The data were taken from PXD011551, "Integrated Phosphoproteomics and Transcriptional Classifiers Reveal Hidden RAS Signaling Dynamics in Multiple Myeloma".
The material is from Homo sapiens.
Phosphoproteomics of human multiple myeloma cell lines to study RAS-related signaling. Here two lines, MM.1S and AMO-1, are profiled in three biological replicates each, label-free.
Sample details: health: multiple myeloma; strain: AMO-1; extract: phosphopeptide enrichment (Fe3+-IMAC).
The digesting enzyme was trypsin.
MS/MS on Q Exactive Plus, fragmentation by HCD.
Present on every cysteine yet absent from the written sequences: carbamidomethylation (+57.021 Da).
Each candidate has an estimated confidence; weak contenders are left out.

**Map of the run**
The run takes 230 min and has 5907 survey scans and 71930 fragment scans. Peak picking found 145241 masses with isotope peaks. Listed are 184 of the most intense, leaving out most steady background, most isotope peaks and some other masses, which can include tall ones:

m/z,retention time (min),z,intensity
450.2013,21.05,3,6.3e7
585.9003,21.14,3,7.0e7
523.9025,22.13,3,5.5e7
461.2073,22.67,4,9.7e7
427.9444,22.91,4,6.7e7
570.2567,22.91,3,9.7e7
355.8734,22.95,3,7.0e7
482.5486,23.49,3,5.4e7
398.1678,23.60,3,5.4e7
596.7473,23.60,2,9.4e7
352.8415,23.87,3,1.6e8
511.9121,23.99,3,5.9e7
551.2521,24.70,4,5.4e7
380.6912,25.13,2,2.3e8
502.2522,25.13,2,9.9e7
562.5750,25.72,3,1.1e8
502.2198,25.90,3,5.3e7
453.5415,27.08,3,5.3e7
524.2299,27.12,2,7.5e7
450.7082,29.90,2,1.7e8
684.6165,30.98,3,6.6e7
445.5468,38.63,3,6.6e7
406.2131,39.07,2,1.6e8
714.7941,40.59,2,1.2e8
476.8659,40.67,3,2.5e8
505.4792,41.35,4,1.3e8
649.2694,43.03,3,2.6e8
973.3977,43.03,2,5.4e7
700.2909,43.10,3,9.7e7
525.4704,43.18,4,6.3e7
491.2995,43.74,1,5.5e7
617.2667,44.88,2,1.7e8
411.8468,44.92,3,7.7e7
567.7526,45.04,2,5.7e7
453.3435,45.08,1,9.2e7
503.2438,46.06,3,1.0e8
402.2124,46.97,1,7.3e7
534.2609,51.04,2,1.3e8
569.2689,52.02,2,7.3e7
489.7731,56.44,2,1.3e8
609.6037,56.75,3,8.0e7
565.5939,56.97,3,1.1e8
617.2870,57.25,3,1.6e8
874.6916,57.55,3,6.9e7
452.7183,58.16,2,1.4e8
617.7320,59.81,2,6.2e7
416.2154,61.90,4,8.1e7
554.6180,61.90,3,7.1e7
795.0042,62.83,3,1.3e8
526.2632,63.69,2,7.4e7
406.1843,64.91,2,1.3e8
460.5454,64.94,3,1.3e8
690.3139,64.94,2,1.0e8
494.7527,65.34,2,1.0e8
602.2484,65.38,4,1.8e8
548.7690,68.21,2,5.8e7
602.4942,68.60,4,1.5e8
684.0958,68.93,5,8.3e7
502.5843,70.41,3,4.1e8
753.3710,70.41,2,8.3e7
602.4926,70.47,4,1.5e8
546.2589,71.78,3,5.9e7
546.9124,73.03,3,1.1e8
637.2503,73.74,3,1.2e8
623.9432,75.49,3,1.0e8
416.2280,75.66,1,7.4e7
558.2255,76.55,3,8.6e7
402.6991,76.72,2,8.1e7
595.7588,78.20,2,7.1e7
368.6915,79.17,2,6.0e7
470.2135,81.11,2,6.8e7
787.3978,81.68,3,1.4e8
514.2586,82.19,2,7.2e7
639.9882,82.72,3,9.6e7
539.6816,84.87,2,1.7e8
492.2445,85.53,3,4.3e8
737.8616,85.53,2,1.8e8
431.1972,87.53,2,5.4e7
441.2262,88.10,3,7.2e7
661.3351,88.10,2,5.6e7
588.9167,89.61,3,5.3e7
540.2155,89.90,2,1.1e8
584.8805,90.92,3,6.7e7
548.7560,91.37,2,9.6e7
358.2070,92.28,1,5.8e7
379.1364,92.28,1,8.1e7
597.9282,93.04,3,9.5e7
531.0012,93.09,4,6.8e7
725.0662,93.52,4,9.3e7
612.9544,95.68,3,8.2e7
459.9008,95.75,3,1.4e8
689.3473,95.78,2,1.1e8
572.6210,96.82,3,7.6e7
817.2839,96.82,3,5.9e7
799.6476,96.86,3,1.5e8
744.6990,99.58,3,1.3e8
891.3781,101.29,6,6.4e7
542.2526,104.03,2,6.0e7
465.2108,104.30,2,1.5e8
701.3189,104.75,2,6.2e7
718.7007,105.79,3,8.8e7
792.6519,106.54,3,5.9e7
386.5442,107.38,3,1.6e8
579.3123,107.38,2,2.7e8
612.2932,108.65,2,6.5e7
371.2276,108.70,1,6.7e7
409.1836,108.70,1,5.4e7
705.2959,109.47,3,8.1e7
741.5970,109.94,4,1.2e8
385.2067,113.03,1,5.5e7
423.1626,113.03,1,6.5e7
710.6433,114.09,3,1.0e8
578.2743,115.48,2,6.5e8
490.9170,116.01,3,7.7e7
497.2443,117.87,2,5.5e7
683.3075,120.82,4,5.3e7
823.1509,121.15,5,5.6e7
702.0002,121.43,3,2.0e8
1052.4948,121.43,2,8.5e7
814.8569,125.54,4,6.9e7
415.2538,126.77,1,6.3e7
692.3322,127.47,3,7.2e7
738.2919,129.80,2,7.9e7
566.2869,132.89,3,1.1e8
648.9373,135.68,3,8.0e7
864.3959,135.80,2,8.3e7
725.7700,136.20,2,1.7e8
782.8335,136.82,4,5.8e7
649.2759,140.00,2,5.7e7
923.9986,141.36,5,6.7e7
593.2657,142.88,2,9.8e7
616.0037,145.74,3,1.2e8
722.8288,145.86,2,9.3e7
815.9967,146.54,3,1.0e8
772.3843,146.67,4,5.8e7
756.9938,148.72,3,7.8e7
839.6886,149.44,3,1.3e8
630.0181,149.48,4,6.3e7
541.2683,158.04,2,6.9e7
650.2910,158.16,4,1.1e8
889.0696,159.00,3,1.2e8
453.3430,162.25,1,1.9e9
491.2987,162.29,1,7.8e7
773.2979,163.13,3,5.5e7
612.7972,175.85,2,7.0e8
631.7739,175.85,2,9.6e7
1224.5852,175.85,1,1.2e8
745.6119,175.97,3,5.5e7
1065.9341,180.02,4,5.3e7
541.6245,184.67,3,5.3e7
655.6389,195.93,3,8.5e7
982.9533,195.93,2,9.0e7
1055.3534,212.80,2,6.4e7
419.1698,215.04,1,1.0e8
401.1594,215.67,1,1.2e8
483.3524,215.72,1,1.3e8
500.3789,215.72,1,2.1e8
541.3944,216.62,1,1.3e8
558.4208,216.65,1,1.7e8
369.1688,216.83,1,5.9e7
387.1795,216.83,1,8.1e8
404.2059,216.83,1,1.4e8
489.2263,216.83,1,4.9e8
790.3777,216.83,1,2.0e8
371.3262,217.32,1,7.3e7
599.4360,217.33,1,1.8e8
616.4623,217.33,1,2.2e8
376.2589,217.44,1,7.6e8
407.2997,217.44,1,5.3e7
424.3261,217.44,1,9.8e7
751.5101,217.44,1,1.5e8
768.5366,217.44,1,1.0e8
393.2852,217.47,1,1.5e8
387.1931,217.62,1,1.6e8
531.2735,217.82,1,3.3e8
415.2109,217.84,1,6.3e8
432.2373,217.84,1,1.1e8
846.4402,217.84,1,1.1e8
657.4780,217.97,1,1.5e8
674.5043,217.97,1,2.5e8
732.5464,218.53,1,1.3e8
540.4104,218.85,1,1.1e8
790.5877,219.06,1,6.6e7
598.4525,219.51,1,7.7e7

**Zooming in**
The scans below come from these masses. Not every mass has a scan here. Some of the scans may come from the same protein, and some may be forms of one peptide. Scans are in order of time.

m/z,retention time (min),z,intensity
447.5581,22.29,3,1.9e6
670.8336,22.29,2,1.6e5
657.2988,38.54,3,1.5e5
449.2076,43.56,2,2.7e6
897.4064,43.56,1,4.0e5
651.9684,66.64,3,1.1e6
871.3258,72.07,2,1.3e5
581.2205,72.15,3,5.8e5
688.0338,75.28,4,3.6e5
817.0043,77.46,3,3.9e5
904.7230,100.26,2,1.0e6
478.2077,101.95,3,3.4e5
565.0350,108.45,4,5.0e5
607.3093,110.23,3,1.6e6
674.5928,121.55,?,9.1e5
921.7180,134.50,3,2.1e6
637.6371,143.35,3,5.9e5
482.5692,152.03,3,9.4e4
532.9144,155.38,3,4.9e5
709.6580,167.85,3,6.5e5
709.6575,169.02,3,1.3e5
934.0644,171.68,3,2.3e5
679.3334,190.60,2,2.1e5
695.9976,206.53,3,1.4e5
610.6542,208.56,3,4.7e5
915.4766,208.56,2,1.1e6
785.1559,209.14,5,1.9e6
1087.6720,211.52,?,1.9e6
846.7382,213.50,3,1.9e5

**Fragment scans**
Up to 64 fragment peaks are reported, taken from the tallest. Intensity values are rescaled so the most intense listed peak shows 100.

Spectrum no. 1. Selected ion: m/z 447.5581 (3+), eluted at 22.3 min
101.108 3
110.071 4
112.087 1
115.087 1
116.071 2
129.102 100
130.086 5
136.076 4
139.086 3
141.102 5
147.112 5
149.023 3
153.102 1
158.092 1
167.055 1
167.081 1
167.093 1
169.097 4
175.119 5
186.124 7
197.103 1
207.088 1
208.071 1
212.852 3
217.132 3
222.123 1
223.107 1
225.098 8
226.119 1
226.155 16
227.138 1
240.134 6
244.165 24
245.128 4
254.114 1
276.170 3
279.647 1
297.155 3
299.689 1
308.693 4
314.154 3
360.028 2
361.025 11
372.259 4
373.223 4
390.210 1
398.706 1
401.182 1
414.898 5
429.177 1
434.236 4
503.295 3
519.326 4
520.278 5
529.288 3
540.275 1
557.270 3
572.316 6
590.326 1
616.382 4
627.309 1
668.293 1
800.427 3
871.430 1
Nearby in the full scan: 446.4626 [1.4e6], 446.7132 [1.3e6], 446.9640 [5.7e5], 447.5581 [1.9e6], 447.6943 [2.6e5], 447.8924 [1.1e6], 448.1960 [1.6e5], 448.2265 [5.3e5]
Candidate: GKEKDS[Phospho]PFKPK
How sure: 99%
Competing matches: none close
Source protein: Retinoblastoma-binding protein 5 (RBBP5, Q15291)
Peak identities: 101.11 [imm(K)]; 129.10 [y_1-18]; 130.09 [y_1-17]; 147.11 [y_1]; 169.10 [b_2-17]; 186.12 [b_2]; 226.16 [y_2-18]; 227.14 [y_2-17]; 244.17 [y_2]; 279.65 [b_5^2]; 297.16 [b_3-18]; 308.69 [y_5^2]; 314.15 [b_6-98^2]; 372.26 [y_3]; 373.22 [int. PFK]; 414.90 [parent-98^3]; 519.33 [y_4]; 529.29 [y_9-98^2]; 540.28 [b_5-18]; 616.38 [y_5]; 627.31 [b_6-98]; 800.43 [y_7-98]; 871.43 [b_8-98]

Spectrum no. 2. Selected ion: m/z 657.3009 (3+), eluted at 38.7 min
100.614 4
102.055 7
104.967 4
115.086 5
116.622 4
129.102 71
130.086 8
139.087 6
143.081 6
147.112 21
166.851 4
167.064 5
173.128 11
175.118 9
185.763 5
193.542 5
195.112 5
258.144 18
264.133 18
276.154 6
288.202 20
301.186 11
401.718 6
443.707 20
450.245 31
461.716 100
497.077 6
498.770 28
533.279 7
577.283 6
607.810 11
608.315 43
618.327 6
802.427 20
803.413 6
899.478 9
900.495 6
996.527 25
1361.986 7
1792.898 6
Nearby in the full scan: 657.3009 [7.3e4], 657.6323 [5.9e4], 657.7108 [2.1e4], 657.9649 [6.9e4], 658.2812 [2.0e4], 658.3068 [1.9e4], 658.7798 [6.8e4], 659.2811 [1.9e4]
Candidate: LSM[Oxidation]EDSKS[Phospho]PPPKATEEK
How sure: 85%
Competing matches: none close
Source protein: Regulation of nuclear pre-mRNA domain-containing protein 1B (RPRD1B, Q9NQG5)
Peak identities: 102.06 [imm(E)]; 129.10 [y_1-18]; 130.09 [y_1-17]; 147.11 [y_1]; 173.13 [a_2]; 258.14 [y_2-18]; 276.15 [y_2]; 301.19 [int. KAT]; 401.72 [y_7^2]; 450.25 [y_8^2]; 498.77 [y_9^2]; 533.28 [y_10-98^2]; 577.28 [y_5]; 802.43 [y_7]; 899.48 [y_8]; 996.53 [y_9]

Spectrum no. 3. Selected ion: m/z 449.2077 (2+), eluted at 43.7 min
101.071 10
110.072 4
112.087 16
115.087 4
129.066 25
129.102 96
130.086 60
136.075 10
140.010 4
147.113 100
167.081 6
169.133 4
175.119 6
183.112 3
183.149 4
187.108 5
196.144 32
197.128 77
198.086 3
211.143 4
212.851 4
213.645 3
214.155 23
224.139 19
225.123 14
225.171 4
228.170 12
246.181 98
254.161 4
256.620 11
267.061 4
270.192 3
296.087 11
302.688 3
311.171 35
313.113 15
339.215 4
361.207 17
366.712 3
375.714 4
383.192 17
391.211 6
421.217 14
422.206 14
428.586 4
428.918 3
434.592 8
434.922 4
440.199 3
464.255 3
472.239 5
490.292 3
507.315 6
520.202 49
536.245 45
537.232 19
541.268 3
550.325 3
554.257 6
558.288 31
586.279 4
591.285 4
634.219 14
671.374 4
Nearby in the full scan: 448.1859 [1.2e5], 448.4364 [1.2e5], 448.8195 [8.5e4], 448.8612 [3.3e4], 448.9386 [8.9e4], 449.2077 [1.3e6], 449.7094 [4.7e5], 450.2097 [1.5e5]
Candidate: QIS[Phospho]QDVK
How sure: 98%
Competing matches: none close
Source protein: AMP deaminase 2 (AMPD2, Q01433)
Peak identities: 101.07 [a_1]; 129.10 [y_1-18]; 130.09 [y_1-17]; 147.11 [y_1]; 214.16 [a_2]; 224.14 [b_2-18]; 225.12 [b_2-17]; 228.17 [y_2-18]; 246.18 [y_2]; 311.17 [b_3-98]; 361.21 [y_3]; 440.20 [parent-18^2]; 472.24 [y_4-17]; 554.26 [b_5-98]; 558.29 [y_5-98]; 634.22 [b_5-18]; 671.37 [y_6-98]

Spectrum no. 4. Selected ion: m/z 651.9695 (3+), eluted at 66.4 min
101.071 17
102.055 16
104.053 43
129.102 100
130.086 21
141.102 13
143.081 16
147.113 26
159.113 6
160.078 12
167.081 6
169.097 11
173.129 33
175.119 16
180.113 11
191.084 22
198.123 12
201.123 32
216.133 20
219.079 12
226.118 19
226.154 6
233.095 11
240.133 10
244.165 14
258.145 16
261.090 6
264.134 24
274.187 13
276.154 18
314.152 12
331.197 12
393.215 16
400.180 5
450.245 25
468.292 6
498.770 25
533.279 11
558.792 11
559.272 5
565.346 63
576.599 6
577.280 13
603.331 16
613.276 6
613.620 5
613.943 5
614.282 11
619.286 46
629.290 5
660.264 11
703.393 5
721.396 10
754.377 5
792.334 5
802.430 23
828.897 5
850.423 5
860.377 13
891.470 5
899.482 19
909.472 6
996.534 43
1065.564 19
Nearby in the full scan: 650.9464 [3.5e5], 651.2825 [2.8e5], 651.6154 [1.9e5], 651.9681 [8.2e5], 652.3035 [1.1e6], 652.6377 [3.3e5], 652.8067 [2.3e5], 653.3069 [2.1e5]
Against scan 2, the neutral mass is about 15.99 Da lighter. The peaks in common include scan 2's y_1, y_2, y_5, y_7, y_8, y_8^2, y_9 and y_9^2.
Candidate: LSMEDSKS[Phospho]PPPKATEEK
How sure: 98%
Competing matches: none close
Source protein: Regulation of nuclear pre-mRNA domain-containing protein 1B (RPRD1B, Q9NQG5)
Peak identities: 102.06 [imm(E)]; 104.05 [imm(M)]; 129.10 [y_1-18]; 130.09 [y_1-17]; 147.11 [y_1]; 173.13 [a_2]; 201.12 [b_2]; 258.15 [y_2-18]; 276.15 [y_2]; 314.15 [b_3-18]; 450.25 [y_8^2]; 498.77 [y_9^2]; 533.28 [y_10-98^2]; 559.27 [y_5-18]; 577.28 [y_5]; 802.43 [y_7]; 860.38 [b_8-98]; 899.48 [y_8]; 996.53 [y_9]; 1065.56 [y_10-98]

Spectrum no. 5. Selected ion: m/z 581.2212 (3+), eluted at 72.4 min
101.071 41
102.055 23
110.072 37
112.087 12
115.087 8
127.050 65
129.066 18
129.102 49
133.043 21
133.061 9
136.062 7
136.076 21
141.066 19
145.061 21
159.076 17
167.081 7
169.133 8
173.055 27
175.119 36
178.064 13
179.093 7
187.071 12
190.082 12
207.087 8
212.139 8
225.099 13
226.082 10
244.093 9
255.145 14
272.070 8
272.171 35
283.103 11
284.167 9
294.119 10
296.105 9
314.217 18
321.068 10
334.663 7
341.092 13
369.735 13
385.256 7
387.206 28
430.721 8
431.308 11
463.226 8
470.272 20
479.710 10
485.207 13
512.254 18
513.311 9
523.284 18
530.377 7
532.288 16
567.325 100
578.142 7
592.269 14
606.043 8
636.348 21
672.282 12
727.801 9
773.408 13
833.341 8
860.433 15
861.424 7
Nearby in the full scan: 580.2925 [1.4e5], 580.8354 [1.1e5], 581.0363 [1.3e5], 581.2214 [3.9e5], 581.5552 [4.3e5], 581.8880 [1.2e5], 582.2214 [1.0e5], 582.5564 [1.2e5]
Candidate: GDQCCYSHS[Phospho]PPTPR
How sure: 99%
Competing matches: none close
Source protein: tRNA (guanine(26)-N(2))-dimethyltransferase (TRMT1, Q9NXH9)
Peak identities: 101.07 [imm(Q)]; 110.07 [imm(H)]; 112.09 [imm(R-17)]; 133.04 [imm(C(cam))]; 136.08 [imm(Y)]; 145.06 [a_2]; 173.06 [b_2]; 175.12 [y_1]; 207.09 [int. SH-18]; 225.10 [int. SH]; 244.09 [int. DQ]; 255.15 [y_2-17]; 272.17 [y_2]; 283.10 [b_3-18]; 284.17 [y_5^2]; 321.07 [int. CC]; 387.21 [y_7-98^2]; 430.72 [y_8-98^2]; 470.27 [y_4]; 479.71 [y_8^2]; 512.25 [y_9-98^2]; 567.33 [y_5]; 592.27 [y_10-98^2]; 636.35 [y_6-98]; 672.28 [y_11-98^2]; 773.41 [y_7-98]; 860.43 [y_8-98]

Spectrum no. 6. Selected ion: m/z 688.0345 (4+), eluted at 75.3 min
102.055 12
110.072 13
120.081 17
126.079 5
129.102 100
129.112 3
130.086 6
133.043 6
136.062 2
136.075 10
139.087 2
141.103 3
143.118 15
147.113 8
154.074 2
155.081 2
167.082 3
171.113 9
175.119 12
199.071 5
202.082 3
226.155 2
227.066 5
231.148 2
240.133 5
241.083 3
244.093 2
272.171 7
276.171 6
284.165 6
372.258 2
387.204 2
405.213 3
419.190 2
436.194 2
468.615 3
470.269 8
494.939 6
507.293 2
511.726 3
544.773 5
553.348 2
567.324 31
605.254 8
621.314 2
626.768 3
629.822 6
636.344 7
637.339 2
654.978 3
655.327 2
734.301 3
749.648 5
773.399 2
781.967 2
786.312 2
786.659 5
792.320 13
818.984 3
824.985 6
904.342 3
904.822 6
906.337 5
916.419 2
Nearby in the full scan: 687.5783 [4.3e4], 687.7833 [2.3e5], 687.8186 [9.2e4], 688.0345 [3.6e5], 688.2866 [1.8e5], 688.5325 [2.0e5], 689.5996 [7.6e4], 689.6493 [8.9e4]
Candidate: FKEGTCQRGDQCCYSHS[Phospho]PPTPR as its M+1 isotope
How sure: 90%
Competing matches: none close
Source protein: tRNA (guanine(26)-N(2))-dimethyltransferase (TRMT1, Q9NXH9)
Peak identities: 102.06 [imm(E)]; 110.07 [imm(H)]; 120.08 [imm(F)]; 129.11 [imm(R)]; 133.04 [imm(C(cam))]; 136.08 [imm(Y)]; 175.12 [y_1]; 272.17 [y_2]; 276.17 [b_2]; 284.17 [y_5^2]; 387.20 [b_3-18]; 405.21 [b_3]; 436.19 [y_7^2]; 470.27 [y_4]; 567.32 [y_5]; 636.34 [y_6-98]; 734.30 [b_12^2]; 773.40 [y_7-98]; 781.97 [y_19^3]; 824.99 [y_20^3]

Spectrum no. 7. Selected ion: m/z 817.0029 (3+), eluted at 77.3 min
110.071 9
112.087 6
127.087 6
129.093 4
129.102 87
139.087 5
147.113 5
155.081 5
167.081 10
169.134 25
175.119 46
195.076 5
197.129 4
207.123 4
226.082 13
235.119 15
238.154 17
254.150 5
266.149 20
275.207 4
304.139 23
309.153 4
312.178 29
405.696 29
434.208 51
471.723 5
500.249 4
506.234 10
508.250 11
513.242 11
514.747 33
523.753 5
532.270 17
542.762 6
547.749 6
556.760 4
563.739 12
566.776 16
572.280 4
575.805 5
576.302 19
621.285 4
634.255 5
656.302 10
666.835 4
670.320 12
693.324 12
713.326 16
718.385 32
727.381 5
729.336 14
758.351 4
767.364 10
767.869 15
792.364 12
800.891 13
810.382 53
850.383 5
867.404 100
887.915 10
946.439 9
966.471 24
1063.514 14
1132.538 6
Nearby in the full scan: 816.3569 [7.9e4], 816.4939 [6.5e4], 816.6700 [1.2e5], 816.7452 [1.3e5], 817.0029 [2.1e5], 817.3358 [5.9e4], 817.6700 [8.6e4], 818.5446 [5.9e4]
Candidate: SSS[Phospho]PHSSPGNTVS[Phospho]PVGPGSQEHR as its M+1 isotope
How sure: 50%
Competing matches: SS[Phospho]SPHSSPGNTVS[Phospho]PVGPGSQEHR as its M+1 isotope [15%]; S[Phospho]SSPHSSPGNTVS[Phospho]PVGPGSQEHR as its M+1 isotope [15%]; SSSPHSS[Phospho]PGNTVS[Phospho]PVGPGSQEHR as its M+1 isotope [10%]
The peaks do not settle the modification site.
Source protein: PR domain zinc finger protein 1 (PRDM1, O75626)
Peak identities (first sequence): 110.07 [imm(H)]; 112.09 [imm(R-17)]; 127.09 [int. PG-28]; 155.08 [int. PG]; 169.13 [int. PV-28]; 175.12 [y_1]; 197.13 [int. PV]; 207.12 [int. PH-28]; 235.12 [int. PH]; 254.15 [int. PVG]; 312.18 [y_2]; 405.70 [y_7^2]; 434.21 [y_8^2]; 506.23 [int. PHSSP]; 523.75 [y_10-17^2]; 532.27 [y_10^2]; 566.78 [y_11-98^2]; 656.30 [y_5]; 666.84 [y_13-98^2]; 713.33 [y_6]; 792.36 [y_7-18]; 800.89 [y_16-98^2]; 810.38 [y_7]; 850.38 [y_8-17]; 867.40 [y_8]; 887.92 [y_18-98^2]; 966.47 [y_9]; 1063.51 [y_10]; 1132.54 [y_11-98]

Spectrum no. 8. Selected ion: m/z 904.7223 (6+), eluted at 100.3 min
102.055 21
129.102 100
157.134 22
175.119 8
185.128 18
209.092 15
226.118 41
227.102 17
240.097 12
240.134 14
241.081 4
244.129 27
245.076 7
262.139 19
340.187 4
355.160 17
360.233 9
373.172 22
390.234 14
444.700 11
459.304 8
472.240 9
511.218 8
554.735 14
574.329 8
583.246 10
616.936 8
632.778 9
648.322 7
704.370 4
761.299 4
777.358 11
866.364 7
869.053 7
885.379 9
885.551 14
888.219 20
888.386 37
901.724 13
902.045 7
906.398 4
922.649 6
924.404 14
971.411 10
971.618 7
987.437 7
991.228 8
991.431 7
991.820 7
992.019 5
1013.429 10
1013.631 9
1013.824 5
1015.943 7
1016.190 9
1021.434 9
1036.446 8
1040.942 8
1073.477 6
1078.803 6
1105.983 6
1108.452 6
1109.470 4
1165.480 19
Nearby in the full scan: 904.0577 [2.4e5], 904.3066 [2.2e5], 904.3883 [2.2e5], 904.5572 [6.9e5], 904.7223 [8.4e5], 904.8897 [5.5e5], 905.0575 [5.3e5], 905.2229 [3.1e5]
Candidate: unidentified

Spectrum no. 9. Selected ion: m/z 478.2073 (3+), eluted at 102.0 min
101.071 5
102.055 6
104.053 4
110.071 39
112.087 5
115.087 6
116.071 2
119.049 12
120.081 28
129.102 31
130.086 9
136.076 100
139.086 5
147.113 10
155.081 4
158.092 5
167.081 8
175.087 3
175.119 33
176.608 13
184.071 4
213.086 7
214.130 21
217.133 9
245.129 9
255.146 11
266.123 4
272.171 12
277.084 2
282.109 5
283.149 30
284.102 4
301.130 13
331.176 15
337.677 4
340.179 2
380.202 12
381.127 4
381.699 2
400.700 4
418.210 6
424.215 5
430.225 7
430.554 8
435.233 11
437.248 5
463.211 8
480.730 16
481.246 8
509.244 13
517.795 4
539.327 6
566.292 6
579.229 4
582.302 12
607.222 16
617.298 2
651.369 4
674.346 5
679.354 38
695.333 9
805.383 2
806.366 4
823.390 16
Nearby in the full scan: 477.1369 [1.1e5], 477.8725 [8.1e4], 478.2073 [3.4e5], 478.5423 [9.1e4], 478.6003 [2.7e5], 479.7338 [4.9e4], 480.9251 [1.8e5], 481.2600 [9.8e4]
Candidate: RGS[Phospho]PEM[Oxidation]PFYPR
How sure: 99%
Competing matches: none close
Source protein: PR domain zinc finger protein 1 (PRDM1, O75626)
Peak identities: 102.06 [imm(E)]; 104.05 [imm(M)]; 112.09 [imm(R-17)]; 120.08 [imm(F)]; 136.08 [imm(Y)]; 158.09 [y_1-17]; 175.12 [y_1]; 214.13 [b_2]; 217.13 [int. PF-28]; 245.13 [int. PF]; 255.15 [y_2-17]; 272.17 [y_2]; 277.08 [int. EM[Oxidation]]; 283.15 [b_3-98]; 340.18 [y_5^2]; 380.20 [b_4-98]; 381.13 [b_3]; 418.21 [y_3-17]; 435.23 [y_3]; 509.24 [b_5-98]; 579.23 [a_5]; 582.30 [y_4]; 607.22 [b_5]; 679.35 [y_5]

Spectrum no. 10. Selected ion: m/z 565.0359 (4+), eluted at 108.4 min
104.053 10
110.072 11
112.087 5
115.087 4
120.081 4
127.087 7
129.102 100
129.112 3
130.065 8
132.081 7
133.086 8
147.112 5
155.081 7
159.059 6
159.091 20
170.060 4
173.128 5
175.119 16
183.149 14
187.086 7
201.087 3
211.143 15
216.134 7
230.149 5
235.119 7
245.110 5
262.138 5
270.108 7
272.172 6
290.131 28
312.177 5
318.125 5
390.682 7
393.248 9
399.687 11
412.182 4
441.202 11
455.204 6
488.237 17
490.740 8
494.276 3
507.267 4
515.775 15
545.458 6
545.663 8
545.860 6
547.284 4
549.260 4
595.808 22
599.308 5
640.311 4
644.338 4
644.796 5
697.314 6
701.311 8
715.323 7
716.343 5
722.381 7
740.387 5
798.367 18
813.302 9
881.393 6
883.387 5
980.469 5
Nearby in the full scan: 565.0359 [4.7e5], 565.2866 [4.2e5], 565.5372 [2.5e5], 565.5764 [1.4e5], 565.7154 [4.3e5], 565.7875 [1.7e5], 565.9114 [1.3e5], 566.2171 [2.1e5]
Candidate: TKGPDAASKLPLVT[Phospho]PHTQCR
How sure: 90%
Competing matches: none close
Source protein: 26S proteasome regulatory subunit 4 (PSMC1, P62191)
Peak identities: 110.07 [imm(H)]; 112.09 [imm(R-17)]; 129.11 [imm(R)]; 175.12 [y_1]; 230.15 [b_2]; 270.11 [int. GPD]; 318.13 [y_2-17]; 390.68 [y_6-18^2]; 399.69 [y_6^2]; 441.20 [y_7-98^2]; 490.74 [y_8-98^2]; 547.28 [y_9-98^2]; 595.81 [y_10-98^2]; 644.80 [y_10^2]; 701.31 [y_5]; 798.37 [y_6]; 980.47 [y_8-98]

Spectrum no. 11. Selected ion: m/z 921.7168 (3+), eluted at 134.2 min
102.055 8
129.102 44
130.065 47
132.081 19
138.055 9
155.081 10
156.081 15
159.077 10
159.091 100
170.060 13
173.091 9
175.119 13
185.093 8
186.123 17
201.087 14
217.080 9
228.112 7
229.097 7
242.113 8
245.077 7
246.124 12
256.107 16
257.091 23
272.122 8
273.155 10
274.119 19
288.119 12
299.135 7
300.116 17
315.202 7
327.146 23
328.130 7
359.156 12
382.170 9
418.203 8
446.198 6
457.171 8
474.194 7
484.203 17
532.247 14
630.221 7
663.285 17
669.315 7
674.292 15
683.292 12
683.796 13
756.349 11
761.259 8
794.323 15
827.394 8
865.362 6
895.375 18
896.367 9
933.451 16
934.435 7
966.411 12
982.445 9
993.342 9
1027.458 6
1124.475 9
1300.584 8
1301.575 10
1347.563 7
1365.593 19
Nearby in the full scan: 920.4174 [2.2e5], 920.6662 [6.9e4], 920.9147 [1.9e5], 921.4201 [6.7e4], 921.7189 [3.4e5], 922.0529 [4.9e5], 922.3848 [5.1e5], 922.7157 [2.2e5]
Candidate: WSAEASGKPSPSDPGSGTATMMNSSS[Phospho]R
How sure: 40%
Competing matches: WSAEASGKPSPSDPGSGTATMMNSS[Phospho]SR [25%]; WSAEASGKPSPSDPGSGTATMMNS[Phospho]SSR [25%]
The peaks do not settle the modification site.
Source protein: Transport and Golgi organization protein 1 homolog (MIA3, Q5JRA6)
Peak identities (first sequence): 102.06 [imm(E)]; 159.09 [imm(W)]; 175.12 [y_1]; 242.11 [int. PGS]; 246.12 [a_2]; 256.11 [b_2-18]; 272.12 [int. AEA]; 273.16 [int. SGK]; 274.12 [b_2]; 288.12 [int. SAE]; 299.14 [int. PGSG]; 300.12 [int. PSD]; 327.15 [b_3-18]; 359.16 [int. SAEA]; 418.20 [y_4-98]; 446.20 [a_4]; 474.19 [b_4]; 484.20 [int. PSPSD]; 532.25 [y_5-98]; 630.22 [y_5]; 663.29 [y_6-98]; 683.29 [y_14-98^2]; 683.80 [y_14-98^2 M+1]; 761.26 [y_6]; 794.32 [y_7-98]; 895.38 [y_8-98]; 966.41 [y_9-98]; 993.34 [y_8]; 1124.48 [b_23^2]; 1300.58 [b_13]; 1365.59 [y_14-98]

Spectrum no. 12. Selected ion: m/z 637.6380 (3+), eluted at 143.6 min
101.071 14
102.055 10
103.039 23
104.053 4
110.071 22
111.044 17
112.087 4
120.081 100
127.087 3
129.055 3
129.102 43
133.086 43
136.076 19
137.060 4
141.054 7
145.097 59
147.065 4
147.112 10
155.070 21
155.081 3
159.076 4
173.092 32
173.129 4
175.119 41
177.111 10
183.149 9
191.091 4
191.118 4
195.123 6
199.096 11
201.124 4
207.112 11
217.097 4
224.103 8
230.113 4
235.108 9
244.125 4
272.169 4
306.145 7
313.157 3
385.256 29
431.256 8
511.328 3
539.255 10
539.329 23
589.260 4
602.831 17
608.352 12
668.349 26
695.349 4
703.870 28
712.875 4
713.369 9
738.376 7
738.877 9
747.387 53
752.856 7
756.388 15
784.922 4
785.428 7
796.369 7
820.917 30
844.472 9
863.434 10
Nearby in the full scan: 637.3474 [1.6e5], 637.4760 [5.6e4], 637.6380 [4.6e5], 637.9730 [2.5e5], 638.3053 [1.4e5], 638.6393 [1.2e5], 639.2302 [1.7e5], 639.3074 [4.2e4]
Candidate: TAFSAMTQNPRPGS[Phospho]PLR
How sure: 99%
Competing matches: none close
Source protein: DNA polymerase zeta catalytic subunit (REV3L, O60673)
Peak identities: 101.07 [imm(Q)]; 104.05 [imm(M)]; 112.09 [imm(R-17)]; 120.08 [imm(F)]; 145.10 [a_2]; 155.08 [b_2-18]; 159.08 [int. SA]; 173.09 [b_2]; 175.12 [y_1]; 207.11 [int. FS-28]; 217.10 [int. FS-18]; 230.11 [int. TQ]; 235.11 [int. FS]; 306.15 [int. AFS]; 385.26 [y_3]; 431.26 [y_8-98^2]; 602.83 [y_11-98^2]; 608.35 [y_6-98]; 668.35 [y_12-98^2]; 703.87 [y_13-98^2]; 747.39 [y_14-98^2]; 752.86 [y_13^2]; 796.37 [y_14^2]; 820.92 [y_15-98^2]

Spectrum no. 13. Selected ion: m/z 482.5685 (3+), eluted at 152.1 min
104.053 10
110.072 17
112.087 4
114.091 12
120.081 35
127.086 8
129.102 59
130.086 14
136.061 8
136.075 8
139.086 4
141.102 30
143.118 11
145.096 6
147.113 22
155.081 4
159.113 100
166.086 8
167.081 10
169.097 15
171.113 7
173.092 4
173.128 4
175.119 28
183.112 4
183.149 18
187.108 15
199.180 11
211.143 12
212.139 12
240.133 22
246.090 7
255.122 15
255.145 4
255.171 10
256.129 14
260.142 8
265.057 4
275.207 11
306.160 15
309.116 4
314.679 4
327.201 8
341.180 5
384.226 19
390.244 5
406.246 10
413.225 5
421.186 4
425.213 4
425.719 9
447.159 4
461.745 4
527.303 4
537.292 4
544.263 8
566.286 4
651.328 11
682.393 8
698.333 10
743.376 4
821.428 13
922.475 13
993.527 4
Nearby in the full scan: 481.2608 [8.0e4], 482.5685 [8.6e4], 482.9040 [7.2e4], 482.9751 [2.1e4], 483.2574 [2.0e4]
Candidate: S[Phospho]VSVATGLNMMKK
How sure: 50%
Competing matches: SVS[Phospho]VATGLNMMKK [45%]
The peaks do not settle the modification site.
Source protein: BAR/IMD domain-containing adapter protein 2-like 1 (BAIAP2L1, Q9UHR4)
Peak identities (first sequence): 104.05 [imm(M)]; 129.10 [y_1-18]; 130.09 [y_1-17]; 147.11 [y_1]; 169.10 [b_2-98]; 256.13 [b_3-98]; 275.21 [y_2]; 406.25 [y_3]; 461.75 [y_8^2]; 537.29 [y_4]; 651.33 [y_5]; 821.43 [y_7]; 922.48 [y_8]; 993.53 [y_9]

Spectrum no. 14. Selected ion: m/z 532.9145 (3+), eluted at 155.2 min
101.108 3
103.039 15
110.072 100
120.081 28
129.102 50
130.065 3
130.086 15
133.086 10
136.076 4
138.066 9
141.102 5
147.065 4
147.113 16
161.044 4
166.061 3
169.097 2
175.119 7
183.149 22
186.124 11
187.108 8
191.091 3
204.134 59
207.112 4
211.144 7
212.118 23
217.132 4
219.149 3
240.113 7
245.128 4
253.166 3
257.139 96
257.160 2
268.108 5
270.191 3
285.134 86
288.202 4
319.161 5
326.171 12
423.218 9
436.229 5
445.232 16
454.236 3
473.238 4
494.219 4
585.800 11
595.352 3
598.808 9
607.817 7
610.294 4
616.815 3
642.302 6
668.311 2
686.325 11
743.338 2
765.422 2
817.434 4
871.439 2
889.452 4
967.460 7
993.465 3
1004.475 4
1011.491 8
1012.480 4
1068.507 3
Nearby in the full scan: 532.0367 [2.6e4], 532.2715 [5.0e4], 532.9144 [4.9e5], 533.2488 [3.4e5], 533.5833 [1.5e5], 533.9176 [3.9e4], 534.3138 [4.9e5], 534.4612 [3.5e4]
Candidate: HFPLDLRTS[Phospho]MDGK
How sure: 65%
Competing matches: HFPLDLRT[Phospho]SMDGK [35%]
The peaks do not settle the modification site.
Source protein: AMP deaminase 2 (AMPD2, Q01433)
Peak identities (first sequence): 101.11 [imm(K)]; 110.07 [imm(H)]; 120.08 [imm(F)]; 129.10 [y_1-18]; 130.09 [y_1-17]; 147.11 [y_1]; 183.15 [int. PL-28]; 186.12 [y_2-18]; 187.11 [y_2-17]; 204.13 [y_2]; 211.14 [int. PL]; 217.13 [int. FP-28]; 245.13 [int. FP]; 257.14 [a_2]; 270.19 [int. LR]; 285.13 [b_2]; 319.16 [y_3]; 326.17 [int. PLD]; 445.23 [y_8-98^2]; 473.24 [int. FPLD]; 494.22 [y_8^2]; 595.35 [int. PLDLR]; 607.82 [y_11-98^2]; 610.29 [b_5]; 889.45 [y_8-98]; 1004.48 [y_9-98]

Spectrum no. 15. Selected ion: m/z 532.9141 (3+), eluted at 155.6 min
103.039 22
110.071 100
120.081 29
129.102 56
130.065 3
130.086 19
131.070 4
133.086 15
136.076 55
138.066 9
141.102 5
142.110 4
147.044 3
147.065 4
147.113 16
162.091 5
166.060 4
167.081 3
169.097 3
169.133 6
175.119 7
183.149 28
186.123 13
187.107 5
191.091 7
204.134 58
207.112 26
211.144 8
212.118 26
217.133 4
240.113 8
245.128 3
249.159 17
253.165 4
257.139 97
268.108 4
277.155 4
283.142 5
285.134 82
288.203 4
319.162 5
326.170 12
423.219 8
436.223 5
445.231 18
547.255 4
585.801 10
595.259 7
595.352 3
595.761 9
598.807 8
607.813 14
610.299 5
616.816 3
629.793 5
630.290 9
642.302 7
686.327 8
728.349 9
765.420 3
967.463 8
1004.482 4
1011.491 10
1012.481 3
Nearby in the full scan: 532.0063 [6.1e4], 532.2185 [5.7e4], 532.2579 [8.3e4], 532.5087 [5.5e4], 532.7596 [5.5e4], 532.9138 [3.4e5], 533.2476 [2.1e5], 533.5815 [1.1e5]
Candidate: HFPLDLRTS[Phospho]MDGK
How sure: 65%
Competing matches: HFPLDLRT[Phospho]SMDGK [35%]
The peaks do not settle the modification site.
Source protein: AMP deaminase 2 (AMPD2, Q01433)
Peak identities (first sequence): 110.07 [imm(H)]; 120.08 [imm(F)]; 129.10 [y_1-18]; 130.09 [y_1-17]; 147.11 [y_1]; 183.15 [int. PL-28]; 186.12 [y_2-18]; 187.11 [y_2-17]; 204.13 [y_2]; 211.14 [int. PL]; 217.13 [int. FP-28]; 245.13 [int. FP]; 257.14 [a_2]; 285.13 [b_2]; 319.16 [y_3]; 326.17 [int. PLD]; 445.23 [y_8-98^2]; 595.35 [int. PLDLR]; 607.81 [y_11-98^2]; 610.30 [b_5]; 1004.48 [y_9-98]

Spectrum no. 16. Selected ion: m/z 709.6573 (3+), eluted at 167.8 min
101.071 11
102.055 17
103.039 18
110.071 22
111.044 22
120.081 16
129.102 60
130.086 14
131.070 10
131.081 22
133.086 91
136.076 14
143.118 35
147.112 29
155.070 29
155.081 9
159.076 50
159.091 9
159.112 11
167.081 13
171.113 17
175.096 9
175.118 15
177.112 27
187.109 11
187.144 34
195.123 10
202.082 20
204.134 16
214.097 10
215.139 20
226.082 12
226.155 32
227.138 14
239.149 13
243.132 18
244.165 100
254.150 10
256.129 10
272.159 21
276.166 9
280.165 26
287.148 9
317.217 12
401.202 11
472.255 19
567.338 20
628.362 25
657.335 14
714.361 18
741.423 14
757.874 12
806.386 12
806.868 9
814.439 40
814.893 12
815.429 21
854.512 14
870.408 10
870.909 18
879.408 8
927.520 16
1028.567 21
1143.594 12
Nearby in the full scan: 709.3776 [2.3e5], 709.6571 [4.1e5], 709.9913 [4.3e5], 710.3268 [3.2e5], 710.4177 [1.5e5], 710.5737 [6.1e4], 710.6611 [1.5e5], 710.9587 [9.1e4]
Candidate: TGLENSNS[Phospho]TDTLWRPMPK
How sure: 70%
Competing matches: TGLENSNST[Phospho]DTLWRPMPK [25%]
The peaks do not settle the modification site.
Source protein: MAX gene-associated protein (MGA, Q8IWI9)
Peak identities (first sequence): 102.06 [imm(E)]; 129.10 [y_1-18]; 130.09 [y_1-17]; 131.08 [a_2]; 147.11 [y_1]; 159.08 [b_2]; 159.09 [imm(W)]; 226.16 [y_2-18]; 227.14 [y_2-17]; 244.17 [y_2]; 254.15 [b_3-18]; 272.16 [b_3]; 401.20 [b_4]; 472.26 [y_4]; 628.36 [y_5]; 657.34 [y_11-98^2]; 714.36 [y_12-98^2]; 757.87 [y_13-98^2]; 806.87 [y_13^2]; 814.44 [y_6]; 814.89 [y_14-98^2]; 879.41 [y_15-98^2]; 927.52 [y_7]; 1028.57 [y_8]; 1143.59 [y_9]

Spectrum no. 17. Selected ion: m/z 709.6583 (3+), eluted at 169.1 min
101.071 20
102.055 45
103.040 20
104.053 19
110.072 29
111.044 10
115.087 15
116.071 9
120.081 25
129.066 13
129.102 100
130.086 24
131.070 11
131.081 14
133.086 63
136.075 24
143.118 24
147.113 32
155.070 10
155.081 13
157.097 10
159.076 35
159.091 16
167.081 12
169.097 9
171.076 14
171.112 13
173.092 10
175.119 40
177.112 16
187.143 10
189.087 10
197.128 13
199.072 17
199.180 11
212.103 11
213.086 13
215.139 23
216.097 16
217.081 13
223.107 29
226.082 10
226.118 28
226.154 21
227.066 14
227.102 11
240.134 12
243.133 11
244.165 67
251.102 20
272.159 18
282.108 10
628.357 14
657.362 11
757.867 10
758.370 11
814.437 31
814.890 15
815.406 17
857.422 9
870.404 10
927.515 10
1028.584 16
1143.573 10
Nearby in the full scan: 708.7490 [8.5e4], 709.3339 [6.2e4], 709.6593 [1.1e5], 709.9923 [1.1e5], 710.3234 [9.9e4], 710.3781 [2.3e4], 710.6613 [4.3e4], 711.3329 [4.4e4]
Candidate: TGLENS[Phospho]NSTDTLWRPMPK
How sure: 40%
Competing matches: TGLENSNS[Phospho]TDTLWRPMPK [35%]; TGLENSNST[Phospho]DTLWRPMPK [20%]
The peaks do not settle the modification site.
Source protein: MAX gene-associated protein (MGA, Q8IWI9)
Peak identities (first sequence): 102.06 [imm(E)]; 104.05 [imm(M)]; 129.10 [y_1-18]; 130.09 [y_1-17]; 131.08 [a_2]; 147.11 [y_1]; 159.08 [b_2]; 159.09 [imm(W)]; 226.15 [y_2-18]; 244.17 [y_2]; 272.16 [b_3]; 628.36 [y_5]; 757.87 [y_13-98^2]; 758.37 [y_13-98^2 M+1]; 814.44 [y_6]; 814.89 [y_14-98^2]; 927.52 [y_7]

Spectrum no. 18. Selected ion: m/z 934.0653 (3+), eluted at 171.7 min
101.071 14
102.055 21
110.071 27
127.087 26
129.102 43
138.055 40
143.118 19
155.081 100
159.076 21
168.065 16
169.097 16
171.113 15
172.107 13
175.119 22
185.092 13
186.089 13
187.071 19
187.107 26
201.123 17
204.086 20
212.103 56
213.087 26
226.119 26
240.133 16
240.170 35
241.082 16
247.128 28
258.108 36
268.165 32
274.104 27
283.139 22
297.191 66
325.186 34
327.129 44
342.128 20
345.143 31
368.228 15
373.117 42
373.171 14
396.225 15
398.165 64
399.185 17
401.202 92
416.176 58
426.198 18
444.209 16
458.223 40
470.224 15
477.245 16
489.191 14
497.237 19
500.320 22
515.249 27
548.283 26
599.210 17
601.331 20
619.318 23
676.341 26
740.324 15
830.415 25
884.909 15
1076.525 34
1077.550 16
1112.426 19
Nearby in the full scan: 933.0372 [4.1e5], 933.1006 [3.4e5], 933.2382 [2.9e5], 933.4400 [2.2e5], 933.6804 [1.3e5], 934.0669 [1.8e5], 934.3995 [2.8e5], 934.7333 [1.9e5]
Candidate: VSADAAPDCPETSNQT[Phospho]PPGPGAAAGPGID
How sure: 70%
Competing matches: VSADAAPDCPETS[Phospho]NQTPPGPGAAAGPGID [15%]; VSADAAPDCPET[Phospho]SNQTPPGPGAAAGPGID [5%]
The peaks do not settle the modification site.
Source protein: tRNA (guanine(26)-N(2))-dimethyltransferase (TRMT1, Q9NXH9)
Peak identities (first sequence): 101.07 [imm(Q)]; 102.06 [imm(E)]; 169.10 [b_2-18]; 187.11 [b_2]; 240.13 [b_3-18]; 247.13 [y_2]; 373.17 [b_4]; 401.20 [y_4]; 426.20 [b_5-18]; 444.21 [b_5]; 458.22 [y_5]; 497.24 [b_6-18]; 515.25 [b_6]; 1076.53 [y_13]

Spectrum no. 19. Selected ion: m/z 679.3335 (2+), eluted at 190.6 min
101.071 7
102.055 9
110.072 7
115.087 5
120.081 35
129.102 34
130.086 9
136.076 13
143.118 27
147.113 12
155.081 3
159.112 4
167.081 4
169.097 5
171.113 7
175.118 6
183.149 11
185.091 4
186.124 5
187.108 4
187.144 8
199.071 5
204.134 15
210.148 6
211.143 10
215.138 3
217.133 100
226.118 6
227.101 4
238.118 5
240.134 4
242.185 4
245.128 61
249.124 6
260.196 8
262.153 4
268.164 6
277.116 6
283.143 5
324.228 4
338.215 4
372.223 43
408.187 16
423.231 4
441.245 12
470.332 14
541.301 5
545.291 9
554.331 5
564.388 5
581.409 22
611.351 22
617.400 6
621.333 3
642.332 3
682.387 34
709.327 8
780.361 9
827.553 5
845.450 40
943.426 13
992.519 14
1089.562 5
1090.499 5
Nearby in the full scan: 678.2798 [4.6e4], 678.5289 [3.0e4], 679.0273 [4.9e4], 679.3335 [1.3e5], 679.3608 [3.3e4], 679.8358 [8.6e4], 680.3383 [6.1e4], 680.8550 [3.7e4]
Candidate: GLPFYAGLS[Phospho]PAGK
How sure: 99%
Competing matches: none close
Source protein: MAX gene-associated protein (MGA, Q8IWI9)
Peak identities: 120.08 [imm(F)]; 129.10 [y_1-18]; 130.09 [y_1-17]; 136.08 [imm(Y)]; 143.12 [a_2]; 147.11 [y_1]; 169.10 [int. PA]; 171.11 [b_2]; 183.15 [int. LP-28]; 186.12 [y_2-18]; 187.11 [y_2-17]; 204.13 [y_2]; 211.14 [int. LP]; 217.13 [int. PF-28]; 226.12 [int. PAG]; 245.13 [int. PF]; 268.16 [b_3]; 372.22 [y_4]; 423.23 [y_9-98^2]; 441.25 [y_5-98]; 545.29 [y_11-98^2]; 554.33 [y_6-98]; 611.35 [y_7-98]; 682.39 [y_8-98]; 709.33 [y_7]; 780.36 [y_8]; 845.45 [y_9-98]; 943.43 [y_9]; 992.52 [y_10-98]; 1089.56 [y_11-98]; 1090.50 [y_10]

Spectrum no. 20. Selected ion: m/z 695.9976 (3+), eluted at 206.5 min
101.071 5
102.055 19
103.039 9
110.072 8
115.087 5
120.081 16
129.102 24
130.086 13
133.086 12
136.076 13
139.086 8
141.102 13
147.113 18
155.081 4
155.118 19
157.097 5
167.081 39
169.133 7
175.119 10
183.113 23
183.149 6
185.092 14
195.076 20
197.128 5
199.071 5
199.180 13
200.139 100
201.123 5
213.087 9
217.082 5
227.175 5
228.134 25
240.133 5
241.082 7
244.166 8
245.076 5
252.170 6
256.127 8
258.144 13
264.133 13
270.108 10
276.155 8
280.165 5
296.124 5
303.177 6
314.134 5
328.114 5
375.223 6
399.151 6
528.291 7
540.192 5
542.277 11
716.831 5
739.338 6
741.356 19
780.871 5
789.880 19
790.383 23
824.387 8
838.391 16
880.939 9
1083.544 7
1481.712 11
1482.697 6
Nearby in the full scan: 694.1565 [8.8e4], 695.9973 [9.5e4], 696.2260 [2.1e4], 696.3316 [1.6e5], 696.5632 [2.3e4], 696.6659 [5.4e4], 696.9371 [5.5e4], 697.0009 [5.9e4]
Candidate: NIIS[Phospho]PPWDFREFEVEK
How sure: 99%
Competing matches: none close
Source protein: Cell division cycle protein 16 homolog (CDC16, Q13042)
Peak identities: 102.06 [imm(E)]; 120.08 [imm(F)]; 129.10 [y_1-18]; 130.09 [y_1-17]; 147.11 [y_1]; 200.14 [a_2]; 228.13 [b_2]; 258.14 [y_2-18]; 276.16 [y_2]; 375.22 [y_3]; 542.28 [y_8^2]; 741.36 [y_11^2]; 780.87 [y_12-18^2]; 789.88 [y_12^2]; 790.38 [y_12^2 M+1]; 824.39 [y_13-98^2]; 880.94 [y_14-98^2]; 1083.54 [y_8]; 1481.71 [y_11]

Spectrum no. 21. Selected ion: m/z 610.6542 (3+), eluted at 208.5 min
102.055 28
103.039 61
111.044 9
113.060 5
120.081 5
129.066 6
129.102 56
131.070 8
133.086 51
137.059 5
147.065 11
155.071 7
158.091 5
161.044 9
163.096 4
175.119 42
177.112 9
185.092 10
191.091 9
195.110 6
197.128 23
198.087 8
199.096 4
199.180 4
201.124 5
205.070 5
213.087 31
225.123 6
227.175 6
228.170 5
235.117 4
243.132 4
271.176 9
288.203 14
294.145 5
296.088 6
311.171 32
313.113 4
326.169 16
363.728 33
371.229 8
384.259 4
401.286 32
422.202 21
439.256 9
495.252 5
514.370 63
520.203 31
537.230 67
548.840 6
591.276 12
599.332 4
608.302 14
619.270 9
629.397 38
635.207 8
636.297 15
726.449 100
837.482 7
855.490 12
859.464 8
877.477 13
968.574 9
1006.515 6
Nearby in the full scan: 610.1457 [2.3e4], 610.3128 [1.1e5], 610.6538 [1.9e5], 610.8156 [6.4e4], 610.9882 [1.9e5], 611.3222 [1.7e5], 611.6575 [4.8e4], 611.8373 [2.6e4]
Candidate: [Gln->pyro-Glu]-QIS[Phospho]QDVKLEPDILLR
How sure: 99%
Competing matches: none close
Source protein: AMP deaminase 2 (AMPD2, Q01433)
Peak identities: 102.06 [imm(E)]; 158.09 [y_1-17]; 175.12 [y_1]; 185.09 [int. PD-28]; 197.13 [a_2]; 199.18 [int. IL-28]; 213.09 [int. PD]; 225.12 [b_2]; 227.18 [int. IL]; 228.17 [int. VK]; 243.13 [int. LE]; 271.18 [y_2-17]; 288.20 [y_2]; 294.15 [b_3-98]; 326.17 [int. PDI]; 363.73 [y_6^2]; 371.23 [int. KLE]; 384.26 [y_3-17]; 401.29 [y_3]; 422.20 [b_4-98]; 439.26 [int. PDIL]; 514.37 [y_4]; 537.23 [b_5-98]; 548.84 [y_9^2]; 629.40 [y_5]; 635.21 [b_5]; 636.30 [b_6-98]; 726.45 [y_6]; 837.48 [y_7-18]; 855.49 [y_7]; 877.48 [b_8-98]; 968.57 [y_8]; 1006.52 [b_9-98]

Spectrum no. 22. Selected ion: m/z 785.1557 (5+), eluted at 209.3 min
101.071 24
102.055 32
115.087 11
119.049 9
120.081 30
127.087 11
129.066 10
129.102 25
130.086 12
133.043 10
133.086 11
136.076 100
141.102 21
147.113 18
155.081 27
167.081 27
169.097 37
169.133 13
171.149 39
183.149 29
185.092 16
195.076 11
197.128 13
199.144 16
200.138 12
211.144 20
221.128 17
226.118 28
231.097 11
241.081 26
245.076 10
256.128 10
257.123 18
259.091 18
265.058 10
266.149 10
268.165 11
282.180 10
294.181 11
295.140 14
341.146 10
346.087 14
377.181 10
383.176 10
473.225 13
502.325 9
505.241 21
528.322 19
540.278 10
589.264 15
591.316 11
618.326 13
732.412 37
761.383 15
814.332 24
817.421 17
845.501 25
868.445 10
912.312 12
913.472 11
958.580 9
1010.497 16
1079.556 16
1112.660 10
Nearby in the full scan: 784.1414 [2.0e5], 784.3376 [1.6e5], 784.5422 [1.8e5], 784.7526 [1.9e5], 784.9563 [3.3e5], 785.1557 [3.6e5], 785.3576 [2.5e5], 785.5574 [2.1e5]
Candidate: TFQQIQEEEDDDYPGSYS[Phospho]PQDPSAGPLLTEELIK as its M+2 isotope
How sure: 30%
Competing matches: TFQQIQEEEDDDYPGSY[Phospho]SPQDPSAGPLLTEELIK as its M+2 isotope [25%]; TFQQIQEEEDDDY[Phospho]PGSYSPQDPSAGPLLTEELIK as its M+2 isotope [20%]; TFQQIQEEEDDDYPGS[Phospho]YSPQDPSAGPLLTEELIK as its M+2 isotope [5%]
The peaks do not settle the modification site.
Source protein: Regulation of nuclear pre-mRNA domain-containing protein 1B (RPRD1B, Q9NQG5), if the peptide is right
Peak identities (first sequence): 101.07 [imm(Q)]; 102.06 [imm(E)]; 120.08 [imm(F)]; 129.10 [y_1-18]; 130.09 [y_1-17]; 136.08 [imm(Y)]; 147.11 [y_1]; 221.13 [a_2]; 226.12 [int. AGP]; 256.13 [int. PSA]; 268.17 [int. GPL]; 341.15 [int. PQD]; 346.09 [int. DDD]; 377.18 [b_3]; 473.23 [int. LTEE]; 502.33 [y_4]; 505.24 [b_4]; 528.32 [y_9^2]; 618.33 [b_5]; 732.41 [y_6]; 845.50 [y_7]; 958.58 [y_8]; 1010.50 [y_18-18^2]; 1112.66 [y_10]

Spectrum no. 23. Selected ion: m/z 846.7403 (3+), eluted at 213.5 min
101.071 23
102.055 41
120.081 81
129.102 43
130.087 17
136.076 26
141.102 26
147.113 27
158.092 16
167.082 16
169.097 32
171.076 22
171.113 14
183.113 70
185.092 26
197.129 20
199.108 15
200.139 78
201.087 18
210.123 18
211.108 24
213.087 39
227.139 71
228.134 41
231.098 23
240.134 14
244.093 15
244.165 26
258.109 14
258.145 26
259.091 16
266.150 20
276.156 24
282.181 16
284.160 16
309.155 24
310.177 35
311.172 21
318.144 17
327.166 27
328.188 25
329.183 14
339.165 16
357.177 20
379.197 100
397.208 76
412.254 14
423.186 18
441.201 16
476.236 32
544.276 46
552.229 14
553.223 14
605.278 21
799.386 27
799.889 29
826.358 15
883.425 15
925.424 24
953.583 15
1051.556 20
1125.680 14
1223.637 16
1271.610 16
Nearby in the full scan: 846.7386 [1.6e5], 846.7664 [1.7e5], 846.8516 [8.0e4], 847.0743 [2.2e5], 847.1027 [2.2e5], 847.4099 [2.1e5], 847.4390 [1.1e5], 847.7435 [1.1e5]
Candidate: [Acetyl]-ALTSFLPAPTQLS[Phospho]QDQLEAEEK
How sure: 90%
Competing matches: none close
Source protein: SNW domain-containing protein 1 (SNW1, Q13573)
Peak identities: 101.07 [imm(Q)]; 102.06 [imm(E)]; 120.08 [imm(F)]; 129.10 [y_1-18]; 130.09 [y_1-17]; 147.11 [y_1]; 227.14 [b_2]; 258.15 [y_2-18]; 266.15 [int. PAP]; 276.16 [y_2]; 282.18 [int. LPA]; 309.16 [int. PTQ-18]; 310.18 [b_3-18]; 327.17 [int. PTQ]; 328.19 [b_3]; 357.18 [int. DQL]; 397.21 [b_4-18]; 476.24 [y_4]; 544.28 [b_5-18]; 605.28 [y_5]; 799.39 [y_14-98^2]; 799.89 [y_14-98^2 M+1]; 1271.61 [y_11-98]

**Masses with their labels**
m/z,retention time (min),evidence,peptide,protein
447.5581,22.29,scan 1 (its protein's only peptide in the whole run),GKEKDS[Phospho]PFKPK,RBBP5 (rests on one peptide)
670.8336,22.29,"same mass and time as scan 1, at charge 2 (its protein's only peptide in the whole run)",GKEKDS[Phospho]PFKPK,RBBP5 (rests on one peptide)
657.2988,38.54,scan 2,LSM[Oxidation]EDSKS[Phospho]PPPKATEEK,RPRD1B
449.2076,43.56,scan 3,QIS[Phospho]QDVK,AMPD2
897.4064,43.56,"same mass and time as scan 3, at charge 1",QIS[Phospho]QDVK,AMPD2
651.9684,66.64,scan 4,LSMEDSKS[Phospho]PPPKATEEK,RPRD1B
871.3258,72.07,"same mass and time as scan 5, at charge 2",GDQCCYSHS[Phospho]PPTPR,TRMT1
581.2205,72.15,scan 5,GDQCCYSHS[Phospho]PPTPR,TRMT1
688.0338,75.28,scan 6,FKEGTCQRGDQCCYSHS[Phospho]PPTPR as its M+1 isotope,TRMT1
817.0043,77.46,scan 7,SSS[Phospho]PHSSPGNTVS[Phospho]PVGPGSQEHR as its M+1 isotope (site uncertain),PRDM1
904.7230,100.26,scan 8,unlabelled,-
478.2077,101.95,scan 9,RGS[Phospho]PEM[Oxidation]PFYPR,PRDM1
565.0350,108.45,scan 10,TKGPDAASKLPLVT[Phospho]PHTQCR,PSMC1
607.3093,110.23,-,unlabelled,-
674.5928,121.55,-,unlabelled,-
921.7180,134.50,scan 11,WSAEASGKPSPSDPGSGTATMMNSSS[Phospho]R (site uncertain),MIA3
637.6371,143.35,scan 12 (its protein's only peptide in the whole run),TAFSAMTQNPRPGS[Phospho]PLR,REV3L (rests on one peptide)
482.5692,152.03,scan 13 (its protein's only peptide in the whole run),S[Phospho]VSVATGLNMMKK (site uncertain),BAIAP2L1 (rests on one peptide)
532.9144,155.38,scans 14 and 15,HFPLDLRTS[Phospho]MDGK (site uncertain),AMPD2
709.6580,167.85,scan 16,TGLENSNS[Phospho]TDTLWRPMPK (site uncertain),MGA
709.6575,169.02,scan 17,TGLENS[Phospho]NSTDTLWRPMPK (site uncertain),MGA
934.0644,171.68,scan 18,VSADAAPDCPETSNQT[Phospho]PPGPGAAAGPGID (site uncertain),TRMT1
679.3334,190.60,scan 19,GLPFYAGLS[Phospho]PAGK,MGA
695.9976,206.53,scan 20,NIIS[Phospho]PPWDFREFEVEK,CDC16
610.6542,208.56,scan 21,[Gln->pyro-Glu]-QIS[Phospho]QDVKLEPDILLR,AMPD2
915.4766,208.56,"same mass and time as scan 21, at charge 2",[Gln->pyro-Glu]-QIS[Phospho]QDVKLEPDILLR,AMPD2
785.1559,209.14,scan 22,TFQQIQEEEDDDYPGSYS[Phospho]PQDPSAGPLLTEELIK as its M+2 isotope (only a guess),"RPRD1B, if the peptide is right"
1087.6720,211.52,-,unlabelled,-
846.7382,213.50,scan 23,[Acetyl]-ALTSFLPAPTQLS[Phospho]QDQLEAEEK,SNW1

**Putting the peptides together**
- Scans 3, 14, 15 and 21: 3 peptides of AMP deaminase 2 (AMPD2, Q01433). These scans cover residues 56-68 and 112-126 of its 825 residues.
- Scans 5, 6 and 18: 3 peptides of tRNA (guanine(26)-N(2))-dimethyltransferase (TRMT1, Q9NXH9). These scans cover residues 609-659 of its 659 residues.
- Scans 7 and 9: 2 peptides of PR domain zinc finger protein 1 (PRDM1, O75626). These scans cover residues 286-296 and 349-371 of its 825 residues.
- Scans 16, 17 and 19: 2 peptides of MAX gene-associated protein (MGA, Q8IWI9). These scans cover residues 1449-1461 and 2971-2988 of its 3065 residues.